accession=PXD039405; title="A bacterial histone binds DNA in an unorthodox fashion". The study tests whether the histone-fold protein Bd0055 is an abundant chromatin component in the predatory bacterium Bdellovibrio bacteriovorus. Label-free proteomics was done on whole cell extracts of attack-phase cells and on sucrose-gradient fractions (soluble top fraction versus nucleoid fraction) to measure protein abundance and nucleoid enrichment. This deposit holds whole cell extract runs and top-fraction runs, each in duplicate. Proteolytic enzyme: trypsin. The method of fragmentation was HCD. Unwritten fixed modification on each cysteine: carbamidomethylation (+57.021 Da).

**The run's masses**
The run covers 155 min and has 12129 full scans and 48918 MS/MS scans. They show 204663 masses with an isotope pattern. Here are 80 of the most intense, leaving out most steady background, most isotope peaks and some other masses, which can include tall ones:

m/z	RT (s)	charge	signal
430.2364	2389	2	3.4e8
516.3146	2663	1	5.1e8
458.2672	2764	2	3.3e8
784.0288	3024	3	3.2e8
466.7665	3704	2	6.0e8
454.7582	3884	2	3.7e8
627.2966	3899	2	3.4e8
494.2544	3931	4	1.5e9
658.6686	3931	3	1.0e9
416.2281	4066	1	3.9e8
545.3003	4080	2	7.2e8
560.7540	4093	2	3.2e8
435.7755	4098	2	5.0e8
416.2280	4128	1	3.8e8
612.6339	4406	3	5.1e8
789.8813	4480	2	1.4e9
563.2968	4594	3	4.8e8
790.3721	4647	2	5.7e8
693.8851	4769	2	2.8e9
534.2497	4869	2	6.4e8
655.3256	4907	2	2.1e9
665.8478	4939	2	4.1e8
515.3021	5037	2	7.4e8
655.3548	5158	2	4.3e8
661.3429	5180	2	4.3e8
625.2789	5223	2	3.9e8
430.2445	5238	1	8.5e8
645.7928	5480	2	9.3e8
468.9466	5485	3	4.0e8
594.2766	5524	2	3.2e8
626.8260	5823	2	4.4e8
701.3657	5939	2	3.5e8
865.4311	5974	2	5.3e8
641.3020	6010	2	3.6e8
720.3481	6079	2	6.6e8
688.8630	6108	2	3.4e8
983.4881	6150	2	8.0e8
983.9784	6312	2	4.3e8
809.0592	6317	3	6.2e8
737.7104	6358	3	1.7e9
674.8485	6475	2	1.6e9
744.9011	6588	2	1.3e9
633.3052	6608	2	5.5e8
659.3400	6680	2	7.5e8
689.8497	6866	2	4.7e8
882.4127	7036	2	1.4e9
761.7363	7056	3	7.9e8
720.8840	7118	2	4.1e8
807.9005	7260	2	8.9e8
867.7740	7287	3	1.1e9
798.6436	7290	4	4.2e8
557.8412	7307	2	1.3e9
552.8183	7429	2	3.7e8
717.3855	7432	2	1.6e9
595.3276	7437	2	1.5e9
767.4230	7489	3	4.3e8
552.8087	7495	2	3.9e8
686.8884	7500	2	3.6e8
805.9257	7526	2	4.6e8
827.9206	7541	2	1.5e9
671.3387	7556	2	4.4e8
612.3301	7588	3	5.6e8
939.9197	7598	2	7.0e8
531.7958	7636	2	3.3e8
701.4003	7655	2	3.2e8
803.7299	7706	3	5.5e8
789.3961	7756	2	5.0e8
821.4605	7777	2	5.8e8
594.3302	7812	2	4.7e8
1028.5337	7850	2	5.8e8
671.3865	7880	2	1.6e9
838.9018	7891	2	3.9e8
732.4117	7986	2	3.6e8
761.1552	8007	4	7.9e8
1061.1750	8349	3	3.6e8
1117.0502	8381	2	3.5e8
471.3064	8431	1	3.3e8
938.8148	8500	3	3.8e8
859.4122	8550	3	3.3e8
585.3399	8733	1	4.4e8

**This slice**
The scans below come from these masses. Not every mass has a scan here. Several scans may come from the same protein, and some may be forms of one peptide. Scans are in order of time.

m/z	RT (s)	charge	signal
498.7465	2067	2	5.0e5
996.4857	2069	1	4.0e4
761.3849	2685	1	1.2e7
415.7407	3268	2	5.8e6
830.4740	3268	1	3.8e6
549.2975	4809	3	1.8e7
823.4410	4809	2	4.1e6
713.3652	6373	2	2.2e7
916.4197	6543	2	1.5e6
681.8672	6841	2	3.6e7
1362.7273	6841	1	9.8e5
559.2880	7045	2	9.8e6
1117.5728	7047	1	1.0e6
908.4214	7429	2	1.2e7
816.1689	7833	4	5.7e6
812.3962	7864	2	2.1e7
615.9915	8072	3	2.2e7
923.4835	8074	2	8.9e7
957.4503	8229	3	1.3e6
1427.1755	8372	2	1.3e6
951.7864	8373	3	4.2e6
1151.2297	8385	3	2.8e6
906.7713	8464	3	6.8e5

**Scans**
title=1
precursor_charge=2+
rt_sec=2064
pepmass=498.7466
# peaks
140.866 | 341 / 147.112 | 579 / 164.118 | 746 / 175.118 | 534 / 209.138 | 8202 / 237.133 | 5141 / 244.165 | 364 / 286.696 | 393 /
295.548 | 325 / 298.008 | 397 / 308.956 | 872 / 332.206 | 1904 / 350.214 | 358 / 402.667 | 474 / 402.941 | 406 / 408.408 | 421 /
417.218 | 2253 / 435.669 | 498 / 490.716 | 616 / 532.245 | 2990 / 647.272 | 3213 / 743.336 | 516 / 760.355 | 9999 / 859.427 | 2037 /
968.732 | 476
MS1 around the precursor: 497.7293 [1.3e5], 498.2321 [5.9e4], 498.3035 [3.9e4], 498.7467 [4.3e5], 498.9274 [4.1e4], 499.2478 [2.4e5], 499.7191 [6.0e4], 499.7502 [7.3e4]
Rank 1: HVLN(deam)DNAGR [0.99]
Peaks accounted for:
m/z 175.118: y1
m/z 417.218: y4
m/z 532.245: y5
m/z 647.272: y6
m/z 760.355: y7
m/z 859.427: y8
m/z 237.133: b2
m/z 350.214: b3
m/z 743.336: y7-NH3
m/z 332.206: b3-H2O
m/z 209.138: a2

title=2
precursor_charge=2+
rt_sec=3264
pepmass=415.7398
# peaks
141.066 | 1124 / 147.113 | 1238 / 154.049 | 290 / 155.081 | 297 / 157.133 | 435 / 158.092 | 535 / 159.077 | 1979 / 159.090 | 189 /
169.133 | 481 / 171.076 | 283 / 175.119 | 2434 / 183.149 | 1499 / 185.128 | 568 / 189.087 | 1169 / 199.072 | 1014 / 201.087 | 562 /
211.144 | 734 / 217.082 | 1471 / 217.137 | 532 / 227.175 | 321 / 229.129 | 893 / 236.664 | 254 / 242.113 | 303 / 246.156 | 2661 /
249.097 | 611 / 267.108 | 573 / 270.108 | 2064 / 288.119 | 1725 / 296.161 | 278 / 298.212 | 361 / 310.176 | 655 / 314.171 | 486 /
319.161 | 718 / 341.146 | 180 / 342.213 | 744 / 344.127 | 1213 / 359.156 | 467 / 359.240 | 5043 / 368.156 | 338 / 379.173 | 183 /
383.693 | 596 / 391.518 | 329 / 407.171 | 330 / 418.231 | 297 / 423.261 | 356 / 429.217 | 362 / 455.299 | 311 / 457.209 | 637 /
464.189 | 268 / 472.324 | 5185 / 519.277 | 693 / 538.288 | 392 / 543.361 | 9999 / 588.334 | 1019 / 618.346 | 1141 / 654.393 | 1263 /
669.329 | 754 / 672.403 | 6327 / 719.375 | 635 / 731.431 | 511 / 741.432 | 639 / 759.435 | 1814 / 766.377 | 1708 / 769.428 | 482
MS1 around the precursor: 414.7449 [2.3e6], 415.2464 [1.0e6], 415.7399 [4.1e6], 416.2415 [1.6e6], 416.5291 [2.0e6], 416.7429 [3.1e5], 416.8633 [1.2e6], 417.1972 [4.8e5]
Rank 1: ASEALLAR [0.99]
Peaks accounted for:
m/z 175.119: y1
m/z 246.156: y2
m/z 359.240: y3
m/z 472.324: y4
m/z 236.664: y4^2
m/z 543.361: y5
m/z 672.403: y6
m/z 759.435: y7
m/z 159.077: b2
m/z 288.119: b3
m/z 359.156: b4
m/z 158.092: y1-NH3
m/z 229.129: y2-NH3
m/z 342.213: y3-NH3
m/z 455.299: y4-NH3
m/z 654.393: y6-H2O
m/z 141.066: b2-H2O
m/z 270.108: b3-H2O
m/z 341.146: b4-H2O
m/z 157.133: int(AL-CO)
m/z 185.128: int(AL)
m/z 189.087: int(SE-CO)
m/z 199.072: int(SE-H2O)
m/z 201.087: int(EA)
m/z 217.082: int(SE)
m/z 227.175: int(LL)
m/z 296.161: int(EAL-H2O)
m/z 298.212: int(ALL)
m/z 314.171: int(EAL)

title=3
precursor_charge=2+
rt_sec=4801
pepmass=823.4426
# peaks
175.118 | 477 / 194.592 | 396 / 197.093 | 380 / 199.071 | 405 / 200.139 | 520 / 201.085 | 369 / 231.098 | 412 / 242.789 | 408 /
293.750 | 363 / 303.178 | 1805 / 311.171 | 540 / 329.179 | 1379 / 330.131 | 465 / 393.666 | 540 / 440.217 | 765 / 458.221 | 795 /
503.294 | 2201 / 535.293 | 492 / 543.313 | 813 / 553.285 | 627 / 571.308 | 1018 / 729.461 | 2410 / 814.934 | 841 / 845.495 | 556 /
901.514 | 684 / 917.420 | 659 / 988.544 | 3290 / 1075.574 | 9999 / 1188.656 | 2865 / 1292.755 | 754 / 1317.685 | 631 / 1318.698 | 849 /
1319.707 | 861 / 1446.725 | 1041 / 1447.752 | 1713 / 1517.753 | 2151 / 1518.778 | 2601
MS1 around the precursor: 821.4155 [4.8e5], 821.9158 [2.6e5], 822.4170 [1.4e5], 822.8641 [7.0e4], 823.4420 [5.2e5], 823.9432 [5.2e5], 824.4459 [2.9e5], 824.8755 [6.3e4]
Rank 1: KAEEISSGDLITVAGR [0.99]
Peaks accounted for:
m/z 175.118: y1
m/z 303.178: y3
m/z 503.294: y5
m/z 729.461: y7
m/z 901.514: y9
m/z 988.544: y10
m/z 1075.574: y11
m/z 1188.656: y12
m/z 1317.685: y13
m/z 1446.725: y14
m/z 1517.753: y15
m/z 200.139: b2
m/z 329.179: b3
m/z 458.221: b4
m/z 571.308: b5
m/z 917.420: b9
m/z 311.171: b3-H2O
m/z 440.217: b4-H2O
m/z 543.313: a5
m/z 814.934: precursor-NH3^2
m/z 201.085: int(AE)
m/z 330.131: int(AEE)
m/z 1318.698: y13 13C
m/z 1319.707: y13 13C2

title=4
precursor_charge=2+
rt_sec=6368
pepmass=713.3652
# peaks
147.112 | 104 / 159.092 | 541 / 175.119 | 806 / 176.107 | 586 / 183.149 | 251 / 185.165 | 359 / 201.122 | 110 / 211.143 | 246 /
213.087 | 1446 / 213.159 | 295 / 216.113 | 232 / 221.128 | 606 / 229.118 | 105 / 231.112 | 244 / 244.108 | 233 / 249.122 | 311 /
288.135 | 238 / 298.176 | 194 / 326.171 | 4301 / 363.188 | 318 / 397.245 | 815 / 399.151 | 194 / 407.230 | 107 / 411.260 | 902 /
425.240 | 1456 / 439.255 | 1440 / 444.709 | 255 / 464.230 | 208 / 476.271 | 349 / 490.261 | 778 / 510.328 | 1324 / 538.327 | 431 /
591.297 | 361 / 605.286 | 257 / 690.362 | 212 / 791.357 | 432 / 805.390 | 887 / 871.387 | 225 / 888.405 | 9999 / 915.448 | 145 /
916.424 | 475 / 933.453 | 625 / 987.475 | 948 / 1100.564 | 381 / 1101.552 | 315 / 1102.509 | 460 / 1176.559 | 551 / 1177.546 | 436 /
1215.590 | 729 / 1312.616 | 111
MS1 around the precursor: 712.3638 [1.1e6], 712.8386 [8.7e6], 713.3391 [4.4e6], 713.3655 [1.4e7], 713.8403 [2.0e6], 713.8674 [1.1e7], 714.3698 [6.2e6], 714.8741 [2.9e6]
Rank 1: LPDLVPGEDVTDR [0.99]
Peaks accounted for:
m/z 175.119: y1
m/z 490.261: y4
m/z 605.286: y5
m/z 791.357: y7
m/z 888.405: y8
m/z 444.709: y8^2
m/z 987.475: y9
m/z 1100.564: y10
m/z 1215.590: y11
m/z 1312.616: y12
m/z 211.143: b2
m/z 326.171: b3
m/z 439.255: b4
m/z 538.327: b5
m/z 871.387: y8-NH3
m/z 183.149: a2
m/z 298.176: a3
m/z 411.260: a4
m/z 510.328: a5
m/z 185.165: int(LV-CO)
m/z 201.122: int(VT)
m/z 213.087: int(PD)
m/z 213.159: int(LV)
m/z 229.118: int(DL)
m/z 399.151: int(PGED)
m/z 425.240: int(PDLV)
Likely also present: FTGWQDVDLSEK (2+, m/z 712.84): y1 147.112, b2 249.122, y3 363.188, y4 476.271, y5 591.297, y7 805.390, y8 933.453, y10 1176.559

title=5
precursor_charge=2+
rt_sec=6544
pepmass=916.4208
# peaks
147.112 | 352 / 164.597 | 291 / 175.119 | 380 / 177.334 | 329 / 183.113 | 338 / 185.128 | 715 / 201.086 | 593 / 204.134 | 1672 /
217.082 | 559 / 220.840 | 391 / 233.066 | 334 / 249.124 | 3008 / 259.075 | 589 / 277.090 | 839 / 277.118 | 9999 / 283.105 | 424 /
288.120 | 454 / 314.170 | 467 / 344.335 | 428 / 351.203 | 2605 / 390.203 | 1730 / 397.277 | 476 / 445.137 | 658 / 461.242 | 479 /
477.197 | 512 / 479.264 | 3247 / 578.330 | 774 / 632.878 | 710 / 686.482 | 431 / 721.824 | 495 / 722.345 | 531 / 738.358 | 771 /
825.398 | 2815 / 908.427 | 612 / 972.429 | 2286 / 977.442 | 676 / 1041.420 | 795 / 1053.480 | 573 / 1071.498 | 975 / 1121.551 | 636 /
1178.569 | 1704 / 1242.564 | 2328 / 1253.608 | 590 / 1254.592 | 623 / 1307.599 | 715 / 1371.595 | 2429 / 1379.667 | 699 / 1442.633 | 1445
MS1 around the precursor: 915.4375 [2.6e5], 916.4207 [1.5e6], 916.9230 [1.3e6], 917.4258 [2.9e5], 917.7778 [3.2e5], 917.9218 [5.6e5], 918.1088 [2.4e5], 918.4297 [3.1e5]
Rank 1: FEIAEGNVM(ox)SCVGAFGK [0.99]
Peaks accounted for:
m/z 147.112: y1
m/z 204.134: y2
m/z 351.203: y3
m/z 479.264: y5
m/z 578.330: y6
m/z 738.358: y7
m/z 825.398: y8
m/z 972.429: y9
m/z 1071.498: y10
m/z 1242.564: y12
m/z 1371.595: y13
m/z 1442.633: y14
m/z 721.824: y14^2
m/z 277.118: b2
m/z 390.203: b3
m/z 461.242: b4
m/z 908.427: y9-CH4SO
m/z 1053.480: y10-H2O
m/z 1178.569: y12-CH4SO
m/z 1307.599: y13-CH4SO
m/z 249.124: a2
m/z 185.128: int(IA)
m/z 201.086: int(AE)
m/z 314.170: int(EIA)

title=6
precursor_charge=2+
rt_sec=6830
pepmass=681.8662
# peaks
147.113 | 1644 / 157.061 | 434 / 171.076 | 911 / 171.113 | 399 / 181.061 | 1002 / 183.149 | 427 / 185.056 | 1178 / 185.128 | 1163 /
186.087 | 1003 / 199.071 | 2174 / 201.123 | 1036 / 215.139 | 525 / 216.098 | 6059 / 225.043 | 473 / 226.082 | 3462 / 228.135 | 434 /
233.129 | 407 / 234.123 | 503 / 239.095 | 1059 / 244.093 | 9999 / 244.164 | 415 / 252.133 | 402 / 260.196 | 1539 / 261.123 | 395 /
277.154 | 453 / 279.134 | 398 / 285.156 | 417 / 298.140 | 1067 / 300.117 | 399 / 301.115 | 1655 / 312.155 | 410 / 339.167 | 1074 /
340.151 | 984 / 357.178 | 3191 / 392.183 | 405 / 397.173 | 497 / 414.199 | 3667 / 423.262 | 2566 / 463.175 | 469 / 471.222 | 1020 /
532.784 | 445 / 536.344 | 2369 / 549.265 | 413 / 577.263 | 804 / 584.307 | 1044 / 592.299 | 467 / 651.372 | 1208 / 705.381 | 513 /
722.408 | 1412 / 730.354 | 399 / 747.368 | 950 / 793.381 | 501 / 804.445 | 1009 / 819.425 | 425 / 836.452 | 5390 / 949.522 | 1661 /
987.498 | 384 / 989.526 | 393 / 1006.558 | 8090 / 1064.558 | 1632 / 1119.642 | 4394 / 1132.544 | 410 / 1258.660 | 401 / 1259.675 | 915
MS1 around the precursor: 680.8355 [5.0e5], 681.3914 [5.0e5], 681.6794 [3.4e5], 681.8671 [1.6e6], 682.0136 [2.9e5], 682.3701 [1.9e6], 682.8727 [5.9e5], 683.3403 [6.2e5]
Rank 1: NELGINADLYLK [0.99]
Peaks accounted for:
m/z 147.113: y1
m/z 260.196: y2
m/z 423.262: y3
m/z 536.344: y4
m/z 651.372: y5
m/z 722.408: y6
m/z 836.452: y7
m/z 1006.558: y9
m/z 1119.642: y10
m/z 244.093: b2
m/z 357.178: b3
m/z 414.199: b4
m/z 705.381: y6-NH3
m/z 819.425: y7-NH3
m/z 989.526: y9-NH3
m/z 226.082: b2-H2O
m/z 339.167: b3-H2O
m/z 340.151: b3-NH3
m/z 397.173: b4-NH3
m/z 216.098: a2
m/z 171.113: int(LG)
m/z 186.087: int(NA)
m/z 228.135: int(IN)
m/z 277.154: int(LY)
m/z 285.156: int(GIN)
m/z 301.115: int(NAD)
m/z 392.183: int(DLY)

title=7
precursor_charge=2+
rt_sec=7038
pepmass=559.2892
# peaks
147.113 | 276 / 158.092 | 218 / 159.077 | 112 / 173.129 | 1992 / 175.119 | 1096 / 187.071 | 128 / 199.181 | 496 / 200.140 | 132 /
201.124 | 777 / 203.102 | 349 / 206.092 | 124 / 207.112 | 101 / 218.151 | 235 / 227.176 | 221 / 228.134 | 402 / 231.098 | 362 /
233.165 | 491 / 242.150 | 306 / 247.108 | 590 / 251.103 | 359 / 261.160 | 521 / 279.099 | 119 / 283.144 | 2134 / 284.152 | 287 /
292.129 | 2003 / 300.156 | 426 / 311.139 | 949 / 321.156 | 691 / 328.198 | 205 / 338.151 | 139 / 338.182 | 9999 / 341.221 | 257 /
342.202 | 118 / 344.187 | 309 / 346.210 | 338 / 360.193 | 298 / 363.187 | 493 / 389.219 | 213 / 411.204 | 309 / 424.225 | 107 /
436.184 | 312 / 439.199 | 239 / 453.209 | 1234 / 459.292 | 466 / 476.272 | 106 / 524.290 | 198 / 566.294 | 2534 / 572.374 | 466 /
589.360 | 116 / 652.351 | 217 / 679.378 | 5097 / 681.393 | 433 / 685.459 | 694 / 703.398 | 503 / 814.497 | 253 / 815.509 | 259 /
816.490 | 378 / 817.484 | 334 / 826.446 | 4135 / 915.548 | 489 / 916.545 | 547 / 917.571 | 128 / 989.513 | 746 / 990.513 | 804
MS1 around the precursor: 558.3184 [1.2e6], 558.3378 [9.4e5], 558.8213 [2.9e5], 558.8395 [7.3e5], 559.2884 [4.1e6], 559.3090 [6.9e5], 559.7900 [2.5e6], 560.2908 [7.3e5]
Rank 1: GAYFLIDYR [0.99]
Peaks accounted for:
m/z 175.119: y1
m/z 338.182: y2
m/z 453.209: y3
m/z 566.294: y4
m/z 679.378: y5
m/z 826.446: y6
m/z 989.513: y7
m/z 292.129: b3
m/z 439.199: b4
m/z 158.092: y1-NH3
m/z 321.156: y2-NH3
m/z 436.184: y3-NH3
m/z 411.204: a4
m/z 199.181: int(LI-CO)
m/z 227.176: int(LI)
m/z 233.165: int(FL-CO)
m/z 251.103: int(DY-CO)
m/z 261.160: int(FL)
m/z 279.099: int(DY)
m/z 283.144: int(YF-CO)
m/z 311.139: int(YF)
m/z 342.202: int(LID)
m/z 424.225: int(YFL)
m/z 990.513: y7 13C
Likely also present: ADLINLISEK (2+, m/z 558.32): y1 147.113, b2 187.071, b3 300.156, y3 363.187, y4 476.272, y5 589.360, y6 703.398

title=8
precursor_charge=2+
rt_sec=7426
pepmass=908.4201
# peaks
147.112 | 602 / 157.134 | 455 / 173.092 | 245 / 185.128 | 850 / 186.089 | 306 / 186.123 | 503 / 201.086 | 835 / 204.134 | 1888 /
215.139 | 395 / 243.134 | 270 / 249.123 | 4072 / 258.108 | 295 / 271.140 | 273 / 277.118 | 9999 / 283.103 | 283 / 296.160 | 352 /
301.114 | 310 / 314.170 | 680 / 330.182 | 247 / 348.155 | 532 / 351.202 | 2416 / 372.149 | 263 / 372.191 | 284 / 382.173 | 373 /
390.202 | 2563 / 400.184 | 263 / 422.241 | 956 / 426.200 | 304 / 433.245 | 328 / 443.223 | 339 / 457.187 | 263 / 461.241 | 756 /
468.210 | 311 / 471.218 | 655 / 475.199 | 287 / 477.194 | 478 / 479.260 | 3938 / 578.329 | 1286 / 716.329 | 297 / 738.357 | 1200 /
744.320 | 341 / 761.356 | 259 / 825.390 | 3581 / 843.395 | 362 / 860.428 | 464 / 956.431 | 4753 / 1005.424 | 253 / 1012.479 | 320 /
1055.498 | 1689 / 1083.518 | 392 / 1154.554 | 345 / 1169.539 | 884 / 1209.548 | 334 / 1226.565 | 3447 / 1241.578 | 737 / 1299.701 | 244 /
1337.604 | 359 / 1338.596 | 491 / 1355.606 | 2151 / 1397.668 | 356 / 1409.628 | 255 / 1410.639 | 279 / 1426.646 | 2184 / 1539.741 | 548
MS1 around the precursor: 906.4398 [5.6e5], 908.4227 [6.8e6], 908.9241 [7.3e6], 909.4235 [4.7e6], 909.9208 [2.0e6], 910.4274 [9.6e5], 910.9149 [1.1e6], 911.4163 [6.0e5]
Relative to scan 5, the neutral mass is about 16.00 Da lighter. Recurring here: scan 5's b4, y1, y2, y3, y5, y6, y7 and y8. Shifted by that mass: scan 5's y9 to 956.431, y10 to 1055.498, y12 to 1226.565, y13 to 1355.606, y14 to 1426.646.
Rank 1: FEIAEGNVMSCVGAFGK [0.99]
Peaks accounted for:
m/z 147.112: y1
m/z 204.134: y2
m/z 351.202: y3
m/z 422.241: y4
m/z 479.260: y5
m/z 578.329: y6
m/z 738.357: y7
m/z 825.390: y8
m/z 956.431: y9
m/z 1055.498: y10
m/z 1169.539: y11
m/z 1226.565: y12
m/z 1355.606: y13
m/z 1426.646: y14
m/z 277.118: b2
m/z 390.202: b3
m/z 461.241: b4
m/z 186.123: y2-H2O
m/z 1209.548: y12-NH3
m/z 1409.628: y14-NH3
m/z 372.191: b3-H2O
m/z 443.223: b4-H2O
m/z 744.320: b7-NH3
m/z 843.395: b8-NH3
m/z 249.123: a2
m/z 433.245: a4
m/z 157.134: int(IA-CO)
m/z 173.092: int(AE-CO)
m/z 185.128: int(IA)
m/z 201.086: int(AE)
m/z 215.139: int(EI-CO)
m/z 243.134: int(EI)
m/z 258.108: int(AEG)
m/z 271.140: int(GNV)
m/z 283.103: int(EGN-H2O)
m/z 296.160: int(EIA-H2O)
m/z 301.114: int(EGN)
m/z 314.170: int(EIA)
m/z 372.149: int(AEGN)
m/z 400.184: int(EGNV)
m/z 1410.639: y14-NH3 13C

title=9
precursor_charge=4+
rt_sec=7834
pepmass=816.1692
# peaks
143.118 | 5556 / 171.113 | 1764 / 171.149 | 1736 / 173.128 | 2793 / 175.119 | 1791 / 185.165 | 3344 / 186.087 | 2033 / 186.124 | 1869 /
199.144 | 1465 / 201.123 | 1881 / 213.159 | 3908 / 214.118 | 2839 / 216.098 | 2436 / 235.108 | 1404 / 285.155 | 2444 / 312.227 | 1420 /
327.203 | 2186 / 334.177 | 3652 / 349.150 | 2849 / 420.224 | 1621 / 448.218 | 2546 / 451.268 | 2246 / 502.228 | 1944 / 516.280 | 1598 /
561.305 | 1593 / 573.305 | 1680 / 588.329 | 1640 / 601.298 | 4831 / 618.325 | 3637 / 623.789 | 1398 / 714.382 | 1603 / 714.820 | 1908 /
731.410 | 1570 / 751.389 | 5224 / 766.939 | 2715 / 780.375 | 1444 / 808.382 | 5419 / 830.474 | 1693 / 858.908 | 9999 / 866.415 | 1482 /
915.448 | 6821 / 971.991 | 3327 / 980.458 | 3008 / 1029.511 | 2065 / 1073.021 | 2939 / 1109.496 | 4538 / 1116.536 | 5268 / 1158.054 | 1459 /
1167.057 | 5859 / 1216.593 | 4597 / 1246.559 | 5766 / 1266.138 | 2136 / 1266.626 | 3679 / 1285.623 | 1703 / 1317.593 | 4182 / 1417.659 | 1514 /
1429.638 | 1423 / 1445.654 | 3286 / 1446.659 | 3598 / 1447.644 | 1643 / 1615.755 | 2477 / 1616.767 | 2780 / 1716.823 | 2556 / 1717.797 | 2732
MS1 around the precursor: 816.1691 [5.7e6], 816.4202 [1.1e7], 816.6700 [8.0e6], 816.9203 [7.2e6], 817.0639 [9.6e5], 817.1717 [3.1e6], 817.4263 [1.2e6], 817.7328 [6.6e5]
Rank 1: GIYANVIVVTSSDLLTGIQAHENDYHYLR [0.99]
Peaks accounted for:
m/z 175.119: y1
m/z 451.268: y3
m/z 588.329: y4
m/z 751.389: y5
m/z 866.415: y6
m/z 980.458: y7
m/z 1109.496: y8
m/z 1246.559: y9
m/z 623.789: y9^2
m/z 1317.593: y10
m/z 1445.654: y11
m/z 1615.755: y13
m/z 808.382: y13^2
m/z 1716.823: y14
m/z 858.908: y14^2
m/z 915.448: y15^2
m/z 971.991: y16^2
m/z 1029.511: y17^2
m/z 1073.021: y18^2
m/z 1116.536: y19^2
m/z 1167.057: y20^2
m/z 1216.593: y21^2
m/z 1266.138: y22^2
m/z 171.113: b2
m/z 334.177: b3
m/z 618.325: b6
m/z 731.410: b7
m/z 830.474: b8
m/z 714.820: y11-NH3^2
m/z 1158.054: y20-H2O^2
m/z 502.228: b5-NH3
m/z 601.298: b6-NH3
m/z 714.382: b7-NH3
m/z 143.118: a2
m/z 171.149: int(VV-CO)
m/z 173.128: int(VT-CO)
m/z 185.165: int(VI-CO)
m/z 186.087: int(AN)
m/z 186.124: int(NV-CO)
m/z 199.144: int(VV)
m/z 201.123: int(VT)
m/z 213.159: int(VI)
m/z 214.118: int(NV)
m/z 235.108: int(YA)
m/z 285.155: int(ANV)
m/z 312.227: int(VIV)
m/z 327.203: int(NVI)
m/z 349.150: int(YAN)
m/z 448.218: int(YANV)
m/z 1446.659: y11 13C
m/z 1616.767: y13 13C

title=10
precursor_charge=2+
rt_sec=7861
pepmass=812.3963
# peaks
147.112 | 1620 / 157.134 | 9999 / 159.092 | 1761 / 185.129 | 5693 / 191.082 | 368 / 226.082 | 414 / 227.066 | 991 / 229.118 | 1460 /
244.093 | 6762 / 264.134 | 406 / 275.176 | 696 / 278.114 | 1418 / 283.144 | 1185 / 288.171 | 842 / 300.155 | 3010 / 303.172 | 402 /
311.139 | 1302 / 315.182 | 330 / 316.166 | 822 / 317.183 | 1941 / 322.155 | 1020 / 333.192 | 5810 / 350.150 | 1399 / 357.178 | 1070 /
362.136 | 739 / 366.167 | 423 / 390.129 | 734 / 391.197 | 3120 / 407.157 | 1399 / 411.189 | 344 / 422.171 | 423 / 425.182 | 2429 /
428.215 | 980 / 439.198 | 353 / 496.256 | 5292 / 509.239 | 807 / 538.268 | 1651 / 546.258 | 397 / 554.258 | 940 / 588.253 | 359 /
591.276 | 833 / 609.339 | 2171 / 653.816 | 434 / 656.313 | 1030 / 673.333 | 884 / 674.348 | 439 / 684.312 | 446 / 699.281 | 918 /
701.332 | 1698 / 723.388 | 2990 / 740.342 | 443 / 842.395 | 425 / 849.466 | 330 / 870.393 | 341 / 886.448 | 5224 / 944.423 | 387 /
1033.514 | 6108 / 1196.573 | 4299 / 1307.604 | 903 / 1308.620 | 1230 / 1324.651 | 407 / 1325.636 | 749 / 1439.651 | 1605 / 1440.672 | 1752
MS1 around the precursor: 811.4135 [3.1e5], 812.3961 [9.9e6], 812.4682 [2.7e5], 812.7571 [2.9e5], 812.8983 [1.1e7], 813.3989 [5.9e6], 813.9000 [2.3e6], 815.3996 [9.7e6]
Rank 1: ALDQYFYNLYWK [0.99]
Peaks accounted for:
m/z 147.112: y1
m/z 333.192: y2
m/z 496.256: y3
m/z 609.339: y4
m/z 723.388: y5
m/z 886.448: y6
m/z 1033.514: y7
m/z 1196.573: y8
m/z 1324.651: y9
m/z 1439.651: y10
m/z 185.129: b2
m/z 300.155: b3
m/z 428.215: b4
m/z 591.276: b5
m/z 315.182: y2-H2O
m/z 316.166: y2-NH3
m/z 1307.604: y9-NH3
m/z 411.189: b4-NH3
m/z 157.134: a2
m/z 229.118: int(LD)
m/z 244.093: int(DQ)
m/z 278.114: int(YN)
m/z 283.144: int(YF-CO)
m/z 311.139: int(YF)
m/z 322.155: int(YW-CO)
m/z 350.150: int(YW)
m/z 357.178: int(LDQ)
m/z 391.197: int(YNL)
m/z 407.157: int(DQY)
m/z 425.182: int(FYN)
m/z 439.198: int(QYF)
m/z 538.268: int(FYNL)
m/z 554.258: int(YNLY)
m/z 159.092: imm W

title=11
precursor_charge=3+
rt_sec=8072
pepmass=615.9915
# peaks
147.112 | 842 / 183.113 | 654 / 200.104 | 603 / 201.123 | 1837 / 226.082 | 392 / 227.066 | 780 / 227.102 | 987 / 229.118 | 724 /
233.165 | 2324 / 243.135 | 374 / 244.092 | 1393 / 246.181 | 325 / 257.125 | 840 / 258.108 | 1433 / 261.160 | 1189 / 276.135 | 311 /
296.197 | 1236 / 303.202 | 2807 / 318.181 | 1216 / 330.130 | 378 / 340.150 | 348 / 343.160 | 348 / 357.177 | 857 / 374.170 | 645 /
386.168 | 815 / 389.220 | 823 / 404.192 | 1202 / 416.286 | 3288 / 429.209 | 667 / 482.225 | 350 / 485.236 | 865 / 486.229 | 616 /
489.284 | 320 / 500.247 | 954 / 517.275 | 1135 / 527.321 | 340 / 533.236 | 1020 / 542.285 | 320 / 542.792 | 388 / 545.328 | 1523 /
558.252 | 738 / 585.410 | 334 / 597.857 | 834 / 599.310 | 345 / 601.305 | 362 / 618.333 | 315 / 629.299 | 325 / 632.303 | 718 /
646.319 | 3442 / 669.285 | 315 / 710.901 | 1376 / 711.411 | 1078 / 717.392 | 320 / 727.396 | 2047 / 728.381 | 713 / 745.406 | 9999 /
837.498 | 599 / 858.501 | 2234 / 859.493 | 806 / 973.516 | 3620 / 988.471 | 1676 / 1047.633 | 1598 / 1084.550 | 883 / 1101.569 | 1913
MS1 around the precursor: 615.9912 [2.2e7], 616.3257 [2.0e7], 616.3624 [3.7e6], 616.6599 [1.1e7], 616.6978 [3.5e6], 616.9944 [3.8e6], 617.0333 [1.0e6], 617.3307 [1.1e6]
Rank 1: IFGAQEVQDIEAELGVK [0.99]
Peaks accounted for:
m/z 147.112: y1
m/z 246.181: y2
m/z 303.202: y3
m/z 416.286: y4
m/z 545.328: y5
m/z 745.406: y7
m/z 858.501: y8
m/z 973.516: y9
m/z 261.160: b2
m/z 318.181: b3
m/z 389.220: b4
m/z 517.275: b5
m/z 646.319: b6
m/z 988.471: b9
m/z 527.321: y5-H2O
m/z 727.396: y7-H2O
m/z 728.381: y7-NH3
m/z 542.285: y10-H2O^2
m/z 500.247: b5-NH3
m/z 629.299: b6-NH3
m/z 233.165: a2
m/z 489.284: a5
m/z 200.104: int(AQ)
m/z 201.123: int(EV-CO)
m/z 229.118: int(EV)
m/z 243.135: int(IE)
m/z 244.092: int(QD)
m/z 257.125: int(GAQ)
m/z 258.108: int(QE)
m/z 276.135: int(FGA)
m/z 330.130: int(EAE)
m/z 343.160: int(VQD)
m/z 357.177: int(QEV)
m/z 386.168: int(GAQE)
m/z 404.192: int(FGAQ)
m/z 485.236: int(QEVQ)
m/z 542.792: y10-H2O^2 13C

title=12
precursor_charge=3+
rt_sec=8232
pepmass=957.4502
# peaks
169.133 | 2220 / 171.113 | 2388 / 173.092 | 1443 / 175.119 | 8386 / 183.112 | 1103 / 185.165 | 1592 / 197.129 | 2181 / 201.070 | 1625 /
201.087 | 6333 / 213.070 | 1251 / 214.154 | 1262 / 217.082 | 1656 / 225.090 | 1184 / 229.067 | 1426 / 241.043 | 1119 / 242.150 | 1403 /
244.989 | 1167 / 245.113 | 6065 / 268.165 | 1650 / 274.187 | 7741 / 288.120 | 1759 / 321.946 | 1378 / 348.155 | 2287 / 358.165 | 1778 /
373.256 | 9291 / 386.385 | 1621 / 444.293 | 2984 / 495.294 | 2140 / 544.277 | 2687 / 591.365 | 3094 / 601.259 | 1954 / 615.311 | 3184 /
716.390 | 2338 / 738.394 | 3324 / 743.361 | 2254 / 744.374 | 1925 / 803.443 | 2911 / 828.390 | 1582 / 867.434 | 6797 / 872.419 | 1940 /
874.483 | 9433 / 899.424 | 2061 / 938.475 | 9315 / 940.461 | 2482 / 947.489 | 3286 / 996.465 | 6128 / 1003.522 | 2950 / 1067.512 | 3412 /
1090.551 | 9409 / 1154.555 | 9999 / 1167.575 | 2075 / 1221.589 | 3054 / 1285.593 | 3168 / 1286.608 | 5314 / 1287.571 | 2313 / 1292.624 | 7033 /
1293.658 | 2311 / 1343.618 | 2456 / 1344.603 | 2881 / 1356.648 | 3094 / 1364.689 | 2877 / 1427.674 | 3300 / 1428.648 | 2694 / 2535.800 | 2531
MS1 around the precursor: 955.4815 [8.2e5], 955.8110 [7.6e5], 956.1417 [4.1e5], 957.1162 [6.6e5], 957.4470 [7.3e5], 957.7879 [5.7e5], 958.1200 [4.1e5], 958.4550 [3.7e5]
Rank 1: AEFPVAGAVNEEEVAAMSEAEM(ox)FAVVR at M+1 [0.90]; or AEFPVAGAVN(deam)EEEVAAMSEAEM(ox)FAVVR [0.05]
A deamidated peptide is hard to tell from a heavier isotope of the unmodified one.
Fragments explained for the leading candidate:
m/z 175.119: y1
m/z 274.187: y2
m/z 373.256: y3
m/z 444.293: y4
m/z 591.365: y5
m/z 738.394: y6
m/z 867.434: y7
m/z 938.475: y8
m/z 1067.512: y9
m/z 1154.555: y10
m/z 1285.593: y11
m/z 1356.648: y12
m/z 1427.674: y13
m/z 828.390: y15^2
m/z 201.087: b2
m/z 348.155: b3
m/z 544.277: b5
m/z 615.311: b6
m/z 743.361: b8
m/z 1343.618: b13
m/z 803.443: y7-CH4SO
m/z 874.483: y8-CH4SO
m/z 1003.522: y9-CH4SO
m/z 1090.551: y10-CH4SO
m/z 1221.589: y11-CH4SO
m/z 1292.624: y12-CH4SO
m/z 173.092: a2
m/z 169.133: int(PV-CO)
m/z 171.113: int(VA)
m/z 197.129: int(PV)
m/z 217.082: int(SE)
m/z 242.150: int(VAA)
m/z 268.165: int(PVA)
m/z 288.120: int(SEA)
m/z 495.294: int(PVAGAV)

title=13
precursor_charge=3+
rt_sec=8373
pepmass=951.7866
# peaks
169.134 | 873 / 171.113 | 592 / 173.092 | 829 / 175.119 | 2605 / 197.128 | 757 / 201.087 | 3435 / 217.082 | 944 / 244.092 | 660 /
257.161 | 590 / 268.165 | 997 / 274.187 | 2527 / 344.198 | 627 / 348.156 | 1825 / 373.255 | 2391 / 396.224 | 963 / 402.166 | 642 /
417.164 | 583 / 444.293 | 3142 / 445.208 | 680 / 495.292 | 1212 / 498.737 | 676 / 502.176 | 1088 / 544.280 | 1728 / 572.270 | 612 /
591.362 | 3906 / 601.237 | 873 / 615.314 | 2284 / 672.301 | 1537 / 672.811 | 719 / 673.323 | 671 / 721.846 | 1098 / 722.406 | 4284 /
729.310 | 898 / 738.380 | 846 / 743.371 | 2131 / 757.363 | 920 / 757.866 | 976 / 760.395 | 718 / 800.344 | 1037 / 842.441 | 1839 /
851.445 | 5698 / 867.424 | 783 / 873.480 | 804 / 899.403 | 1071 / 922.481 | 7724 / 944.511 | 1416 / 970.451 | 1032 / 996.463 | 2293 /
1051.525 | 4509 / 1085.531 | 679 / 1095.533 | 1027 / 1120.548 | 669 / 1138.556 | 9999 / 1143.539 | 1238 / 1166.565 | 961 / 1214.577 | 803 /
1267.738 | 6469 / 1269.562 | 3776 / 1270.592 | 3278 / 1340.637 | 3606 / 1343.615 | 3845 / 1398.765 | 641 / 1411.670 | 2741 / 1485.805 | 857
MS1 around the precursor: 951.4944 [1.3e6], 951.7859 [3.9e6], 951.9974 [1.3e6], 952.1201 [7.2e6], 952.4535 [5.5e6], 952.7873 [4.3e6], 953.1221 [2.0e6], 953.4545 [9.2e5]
Rank 1: AEFPVAGAVNEEEVAAMSEAEMFAVVR [0.99]
Peaks accounted for:
m/z 175.119: y1
m/z 274.187: y2
m/z 373.255: y3
m/z 444.293: y4
m/z 591.362: y5
m/z 722.406: y6
m/z 851.445: y7
m/z 922.481: y8
m/z 1051.525: y9
m/z 1138.556: y10
m/z 1340.637: y12
m/z 1411.670: y13
m/z 201.087: b2
m/z 348.156: b3
m/z 445.208: b4
m/z 544.280: b5
m/z 615.314: b6
m/z 743.371: b8
m/z 842.441: b9
m/z 1085.531: b11
m/z 1214.577: b12
m/z 1343.615: b13
m/z 257.161: y2-NH3
m/z 1120.548: y10-H2O
m/z 173.092: a2
m/z 169.134: int(PV-CO)
m/z 171.113: int(VA)
m/z 197.128: int(PV)
m/z 217.082: int(SE)
m/z 244.092: int(NE)
m/z 268.165: int(PVA)
m/z 344.198: int(FPV)
m/z 396.224: int(PVAGA)
m/z 417.164: int(SEAE)
m/z 495.292: int(PVAGAV)
m/z 502.176: int(NEEE)
Likely also present: GMVESMPLLALQELTGGR (2+, m/z 951.49): y7 760.395, y8 873.480, y9 944.511, y12 1267.738, y14 1485.805

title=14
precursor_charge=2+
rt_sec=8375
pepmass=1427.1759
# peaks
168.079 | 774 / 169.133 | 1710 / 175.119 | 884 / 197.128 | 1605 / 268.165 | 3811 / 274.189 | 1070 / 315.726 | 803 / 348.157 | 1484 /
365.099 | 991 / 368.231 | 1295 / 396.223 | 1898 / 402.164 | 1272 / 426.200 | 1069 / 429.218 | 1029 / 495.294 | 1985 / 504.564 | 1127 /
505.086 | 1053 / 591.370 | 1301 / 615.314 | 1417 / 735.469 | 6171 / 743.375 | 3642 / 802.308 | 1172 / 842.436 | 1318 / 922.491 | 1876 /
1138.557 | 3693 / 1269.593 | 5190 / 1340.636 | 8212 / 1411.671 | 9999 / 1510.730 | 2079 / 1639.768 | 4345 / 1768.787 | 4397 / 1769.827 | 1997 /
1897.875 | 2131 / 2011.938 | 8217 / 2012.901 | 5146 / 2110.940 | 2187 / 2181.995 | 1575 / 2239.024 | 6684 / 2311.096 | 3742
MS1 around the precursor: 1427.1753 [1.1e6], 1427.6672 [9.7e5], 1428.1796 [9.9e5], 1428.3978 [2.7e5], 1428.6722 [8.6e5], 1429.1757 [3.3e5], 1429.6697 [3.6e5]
The same neutral mass as scan 13, at another charge and at about the same time. Recurring here: that scan's b9, y1, y2, y5, y8, y10, y12 and y13.
Rank 1: AEFPVAGAVNEEEVAAMSEAEMFAVVR [0.99]
Peaks accounted for:
m/z 175.119: y1
m/z 274.189: y2
m/z 591.370: y5
m/z 922.491: y8
m/z 1138.557: y10
m/z 1269.593: y11
m/z 1340.636: y12
m/z 1411.671: y13
m/z 1510.730: y14
m/z 1639.768: y15
m/z 1897.875: y17
m/z 2011.938: y18
m/z 2110.940: y19
m/z 2181.995: y20
m/z 2239.024: y21
m/z 348.157: b3
m/z 615.314: b6
m/z 743.375: b8
m/z 842.436: b9
m/z 169.133: int(PV-CO)
m/z 197.128: int(PV)
m/z 268.165: int(PVA)
m/z 396.223: int(PVAGA)
m/z 495.294: int(PVAGAV)

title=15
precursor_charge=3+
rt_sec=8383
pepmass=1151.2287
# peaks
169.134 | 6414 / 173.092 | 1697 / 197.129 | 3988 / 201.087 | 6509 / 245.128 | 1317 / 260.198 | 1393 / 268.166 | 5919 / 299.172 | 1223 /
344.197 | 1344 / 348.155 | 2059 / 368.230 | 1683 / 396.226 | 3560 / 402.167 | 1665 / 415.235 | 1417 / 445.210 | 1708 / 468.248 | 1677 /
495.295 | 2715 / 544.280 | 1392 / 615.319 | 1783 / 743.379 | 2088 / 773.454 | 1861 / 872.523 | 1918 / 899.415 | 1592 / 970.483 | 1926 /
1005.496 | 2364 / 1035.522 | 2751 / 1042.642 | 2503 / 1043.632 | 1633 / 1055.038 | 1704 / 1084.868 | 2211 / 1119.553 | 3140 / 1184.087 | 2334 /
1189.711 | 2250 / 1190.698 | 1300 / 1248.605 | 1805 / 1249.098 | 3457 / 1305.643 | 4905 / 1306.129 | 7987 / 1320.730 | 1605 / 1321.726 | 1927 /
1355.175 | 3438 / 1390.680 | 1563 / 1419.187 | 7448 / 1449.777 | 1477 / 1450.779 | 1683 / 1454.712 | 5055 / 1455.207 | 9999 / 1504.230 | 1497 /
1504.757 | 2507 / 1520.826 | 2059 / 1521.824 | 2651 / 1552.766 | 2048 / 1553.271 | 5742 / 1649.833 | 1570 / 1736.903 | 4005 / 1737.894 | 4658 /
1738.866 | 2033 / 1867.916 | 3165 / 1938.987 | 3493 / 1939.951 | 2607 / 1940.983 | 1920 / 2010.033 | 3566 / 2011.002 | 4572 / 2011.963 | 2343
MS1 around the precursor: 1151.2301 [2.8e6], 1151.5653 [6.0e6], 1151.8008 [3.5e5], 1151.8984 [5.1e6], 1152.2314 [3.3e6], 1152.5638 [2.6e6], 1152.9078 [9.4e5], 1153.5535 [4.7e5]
Against scan 13, this peptide measures about 598.33 Da heavier. Shared peaks include scan 13's b2, b3, b4, b5, b6 and b8. Moved by the same mass: scan 13's y1 to 773.454 (y6 here), y2 to 872.523 (y7 here), y4 to 1042.642 (y9 here), y5 to 1189.711 (y10 here), y6 to 1320.730 (y11 here).
Rank 1: AEFPVAGAVNEEEVAAMSEAEMFAVVREEVLK [0.99]
Peaks accounted for:
m/z 260.198: y2
m/z 773.454: y6
m/z 872.523: y7
m/z 1042.642: y9
m/z 1189.711: y10
m/z 1320.730: y11
m/z 1449.777: y12
m/z 1520.826: y13
m/z 1649.833: y14
m/z 1736.903: y15
m/z 1867.916: y16
m/z 1938.987: y17
m/z 2010.033: y18
m/z 1005.496: y18^2
m/z 1055.038: y19^2
m/z 1119.553: y20^2
m/z 1184.087: y21^2
m/z 1248.605: y22^2
m/z 1305.643: y23^2
m/z 1355.175: y24^2
m/z 1390.680: y25^2
m/z 1419.187: y26^2
m/z 1454.712: y27^2
m/z 1504.230: y28^2
m/z 1552.766: y29^2
m/z 1035.522: y29^3
m/z 201.087: b2
m/z 348.155: b3
m/z 445.210: b4
m/z 544.280: b5
m/z 615.319: b6
m/z 743.379: b8
m/z 173.092: a2
m/z 169.134: int(PV-CO)
m/z 197.129: int(PV)
m/z 245.128: int(FP)
m/z 268.166: int(PVA)
m/z 299.172: int(VAGA)
m/z 344.197: int(FPV)
m/z 396.226: int(PVAGA)
m/z 415.235: int(FPVA)
m/z 495.295: int(PVAGAV)
m/z 1249.098: y22^2 13C
m/z 1321.726: y11 13C
m/z 1450.779: y12 13C
m/z 1455.207: y27^2 13C
m/z 1521.824: y13 13C
m/z 1553.271: y29^2 13C
m/z 1737.894: y15 13C

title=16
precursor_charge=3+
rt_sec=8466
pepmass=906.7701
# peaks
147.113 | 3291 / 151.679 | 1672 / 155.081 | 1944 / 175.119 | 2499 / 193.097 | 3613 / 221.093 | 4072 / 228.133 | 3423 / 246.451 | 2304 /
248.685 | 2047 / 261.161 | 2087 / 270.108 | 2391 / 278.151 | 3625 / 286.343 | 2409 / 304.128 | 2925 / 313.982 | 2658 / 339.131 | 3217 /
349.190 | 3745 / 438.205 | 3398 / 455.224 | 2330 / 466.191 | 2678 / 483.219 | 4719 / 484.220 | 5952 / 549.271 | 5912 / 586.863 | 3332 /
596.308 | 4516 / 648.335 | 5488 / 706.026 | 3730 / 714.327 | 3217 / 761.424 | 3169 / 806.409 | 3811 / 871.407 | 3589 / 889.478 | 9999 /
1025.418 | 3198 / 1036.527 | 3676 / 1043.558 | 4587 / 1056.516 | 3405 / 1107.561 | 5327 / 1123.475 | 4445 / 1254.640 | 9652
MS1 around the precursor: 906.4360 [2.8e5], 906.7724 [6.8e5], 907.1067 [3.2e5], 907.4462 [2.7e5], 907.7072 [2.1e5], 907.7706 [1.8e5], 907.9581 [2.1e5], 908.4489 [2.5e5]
Rank 1: GYAGYEPGDNVINIFAM(ox)GALVAEAMK at M+1 [0.90]
Peaks accounted for:
m/z 147.113: y1
m/z 278.151: y2
m/z 349.190: y3
m/z 549.271: y5
m/z 648.335: y6
m/z 761.424: y7
m/z 889.478: y9
m/z 1036.527: y10
m/z 1107.561: y11
m/z 1254.640: y12
m/z 221.093: b2
m/z 1123.475: b11
m/z 1043.558: y11-CH4SO
m/z 193.097: a2
m/z 155.081: int(PG)
m/z 228.133: int(IN)
m/z 261.161: int(IF)
m/z 270.108: int(PGD)
m/z 483.219: int(PGDNV)
m/z 596.308: int(PGDNVI)

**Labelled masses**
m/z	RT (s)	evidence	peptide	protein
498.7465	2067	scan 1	HVLN(deam)DNAGR	ace
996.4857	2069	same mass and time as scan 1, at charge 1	HVLN(deam)DNAGR	ace
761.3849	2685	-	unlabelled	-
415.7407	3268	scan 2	ASEALLAR	ace
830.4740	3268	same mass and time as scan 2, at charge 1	ASEALLAR	ace
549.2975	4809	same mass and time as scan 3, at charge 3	KAEEISSGDLITVAGR	ace
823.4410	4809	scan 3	KAEEISSGDLITVAGR	ace
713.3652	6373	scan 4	LPDLVPGEDVTDR	ace
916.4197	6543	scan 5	FEIAEGNVM(ox)SCVGAFGK	ace
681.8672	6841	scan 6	NELGINADLYLK	ace
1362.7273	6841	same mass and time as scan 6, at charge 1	NELGINADLYLK	ace
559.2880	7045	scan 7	GAYFLIDYR	ace
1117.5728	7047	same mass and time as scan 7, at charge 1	GAYFLIDYR	ace
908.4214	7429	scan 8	FEIAEGNVMSCVGAFGK	ace
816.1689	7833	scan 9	GIYANVIVVTSSDLLTGIQAHENDYHYLR	ace
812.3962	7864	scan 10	ALDQYFYNLYWK	ace
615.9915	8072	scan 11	IFGAQEVQDIEAELGVK	ace
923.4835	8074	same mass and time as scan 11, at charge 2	IFGAQEVQDIEAELGVK	ace
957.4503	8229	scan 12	AEFPVAGAVNEEEVAAMSEAEM(ox)FAVVR at M+1	ace
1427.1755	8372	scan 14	AEFPVAGAVNEEEVAAMSEAEMFAVVR	ace
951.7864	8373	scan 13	AEFPVAGAVNEEEVAAMSEAEMFAVVR	ace
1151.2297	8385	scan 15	AEFPVAGAVNEEEVAAMSEAEMFAVVREEVLK	ace
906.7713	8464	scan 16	GYAGYEPGDNVINIFAM(ox)GALVAEAMK at M+1	ace

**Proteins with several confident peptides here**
- Scans 1, 2, 3, 4, 5, 6, 7, 8, 9, 10, 11, 12, 13, 14, 15 and 16: 13 peptides of Pyruvate dehydrogenase E1 component (ace, Q6MQR6). These scans cover residues 518-534, 538-550, 554-570, 593-604, 658-666 and 704-835 of its 938 residues.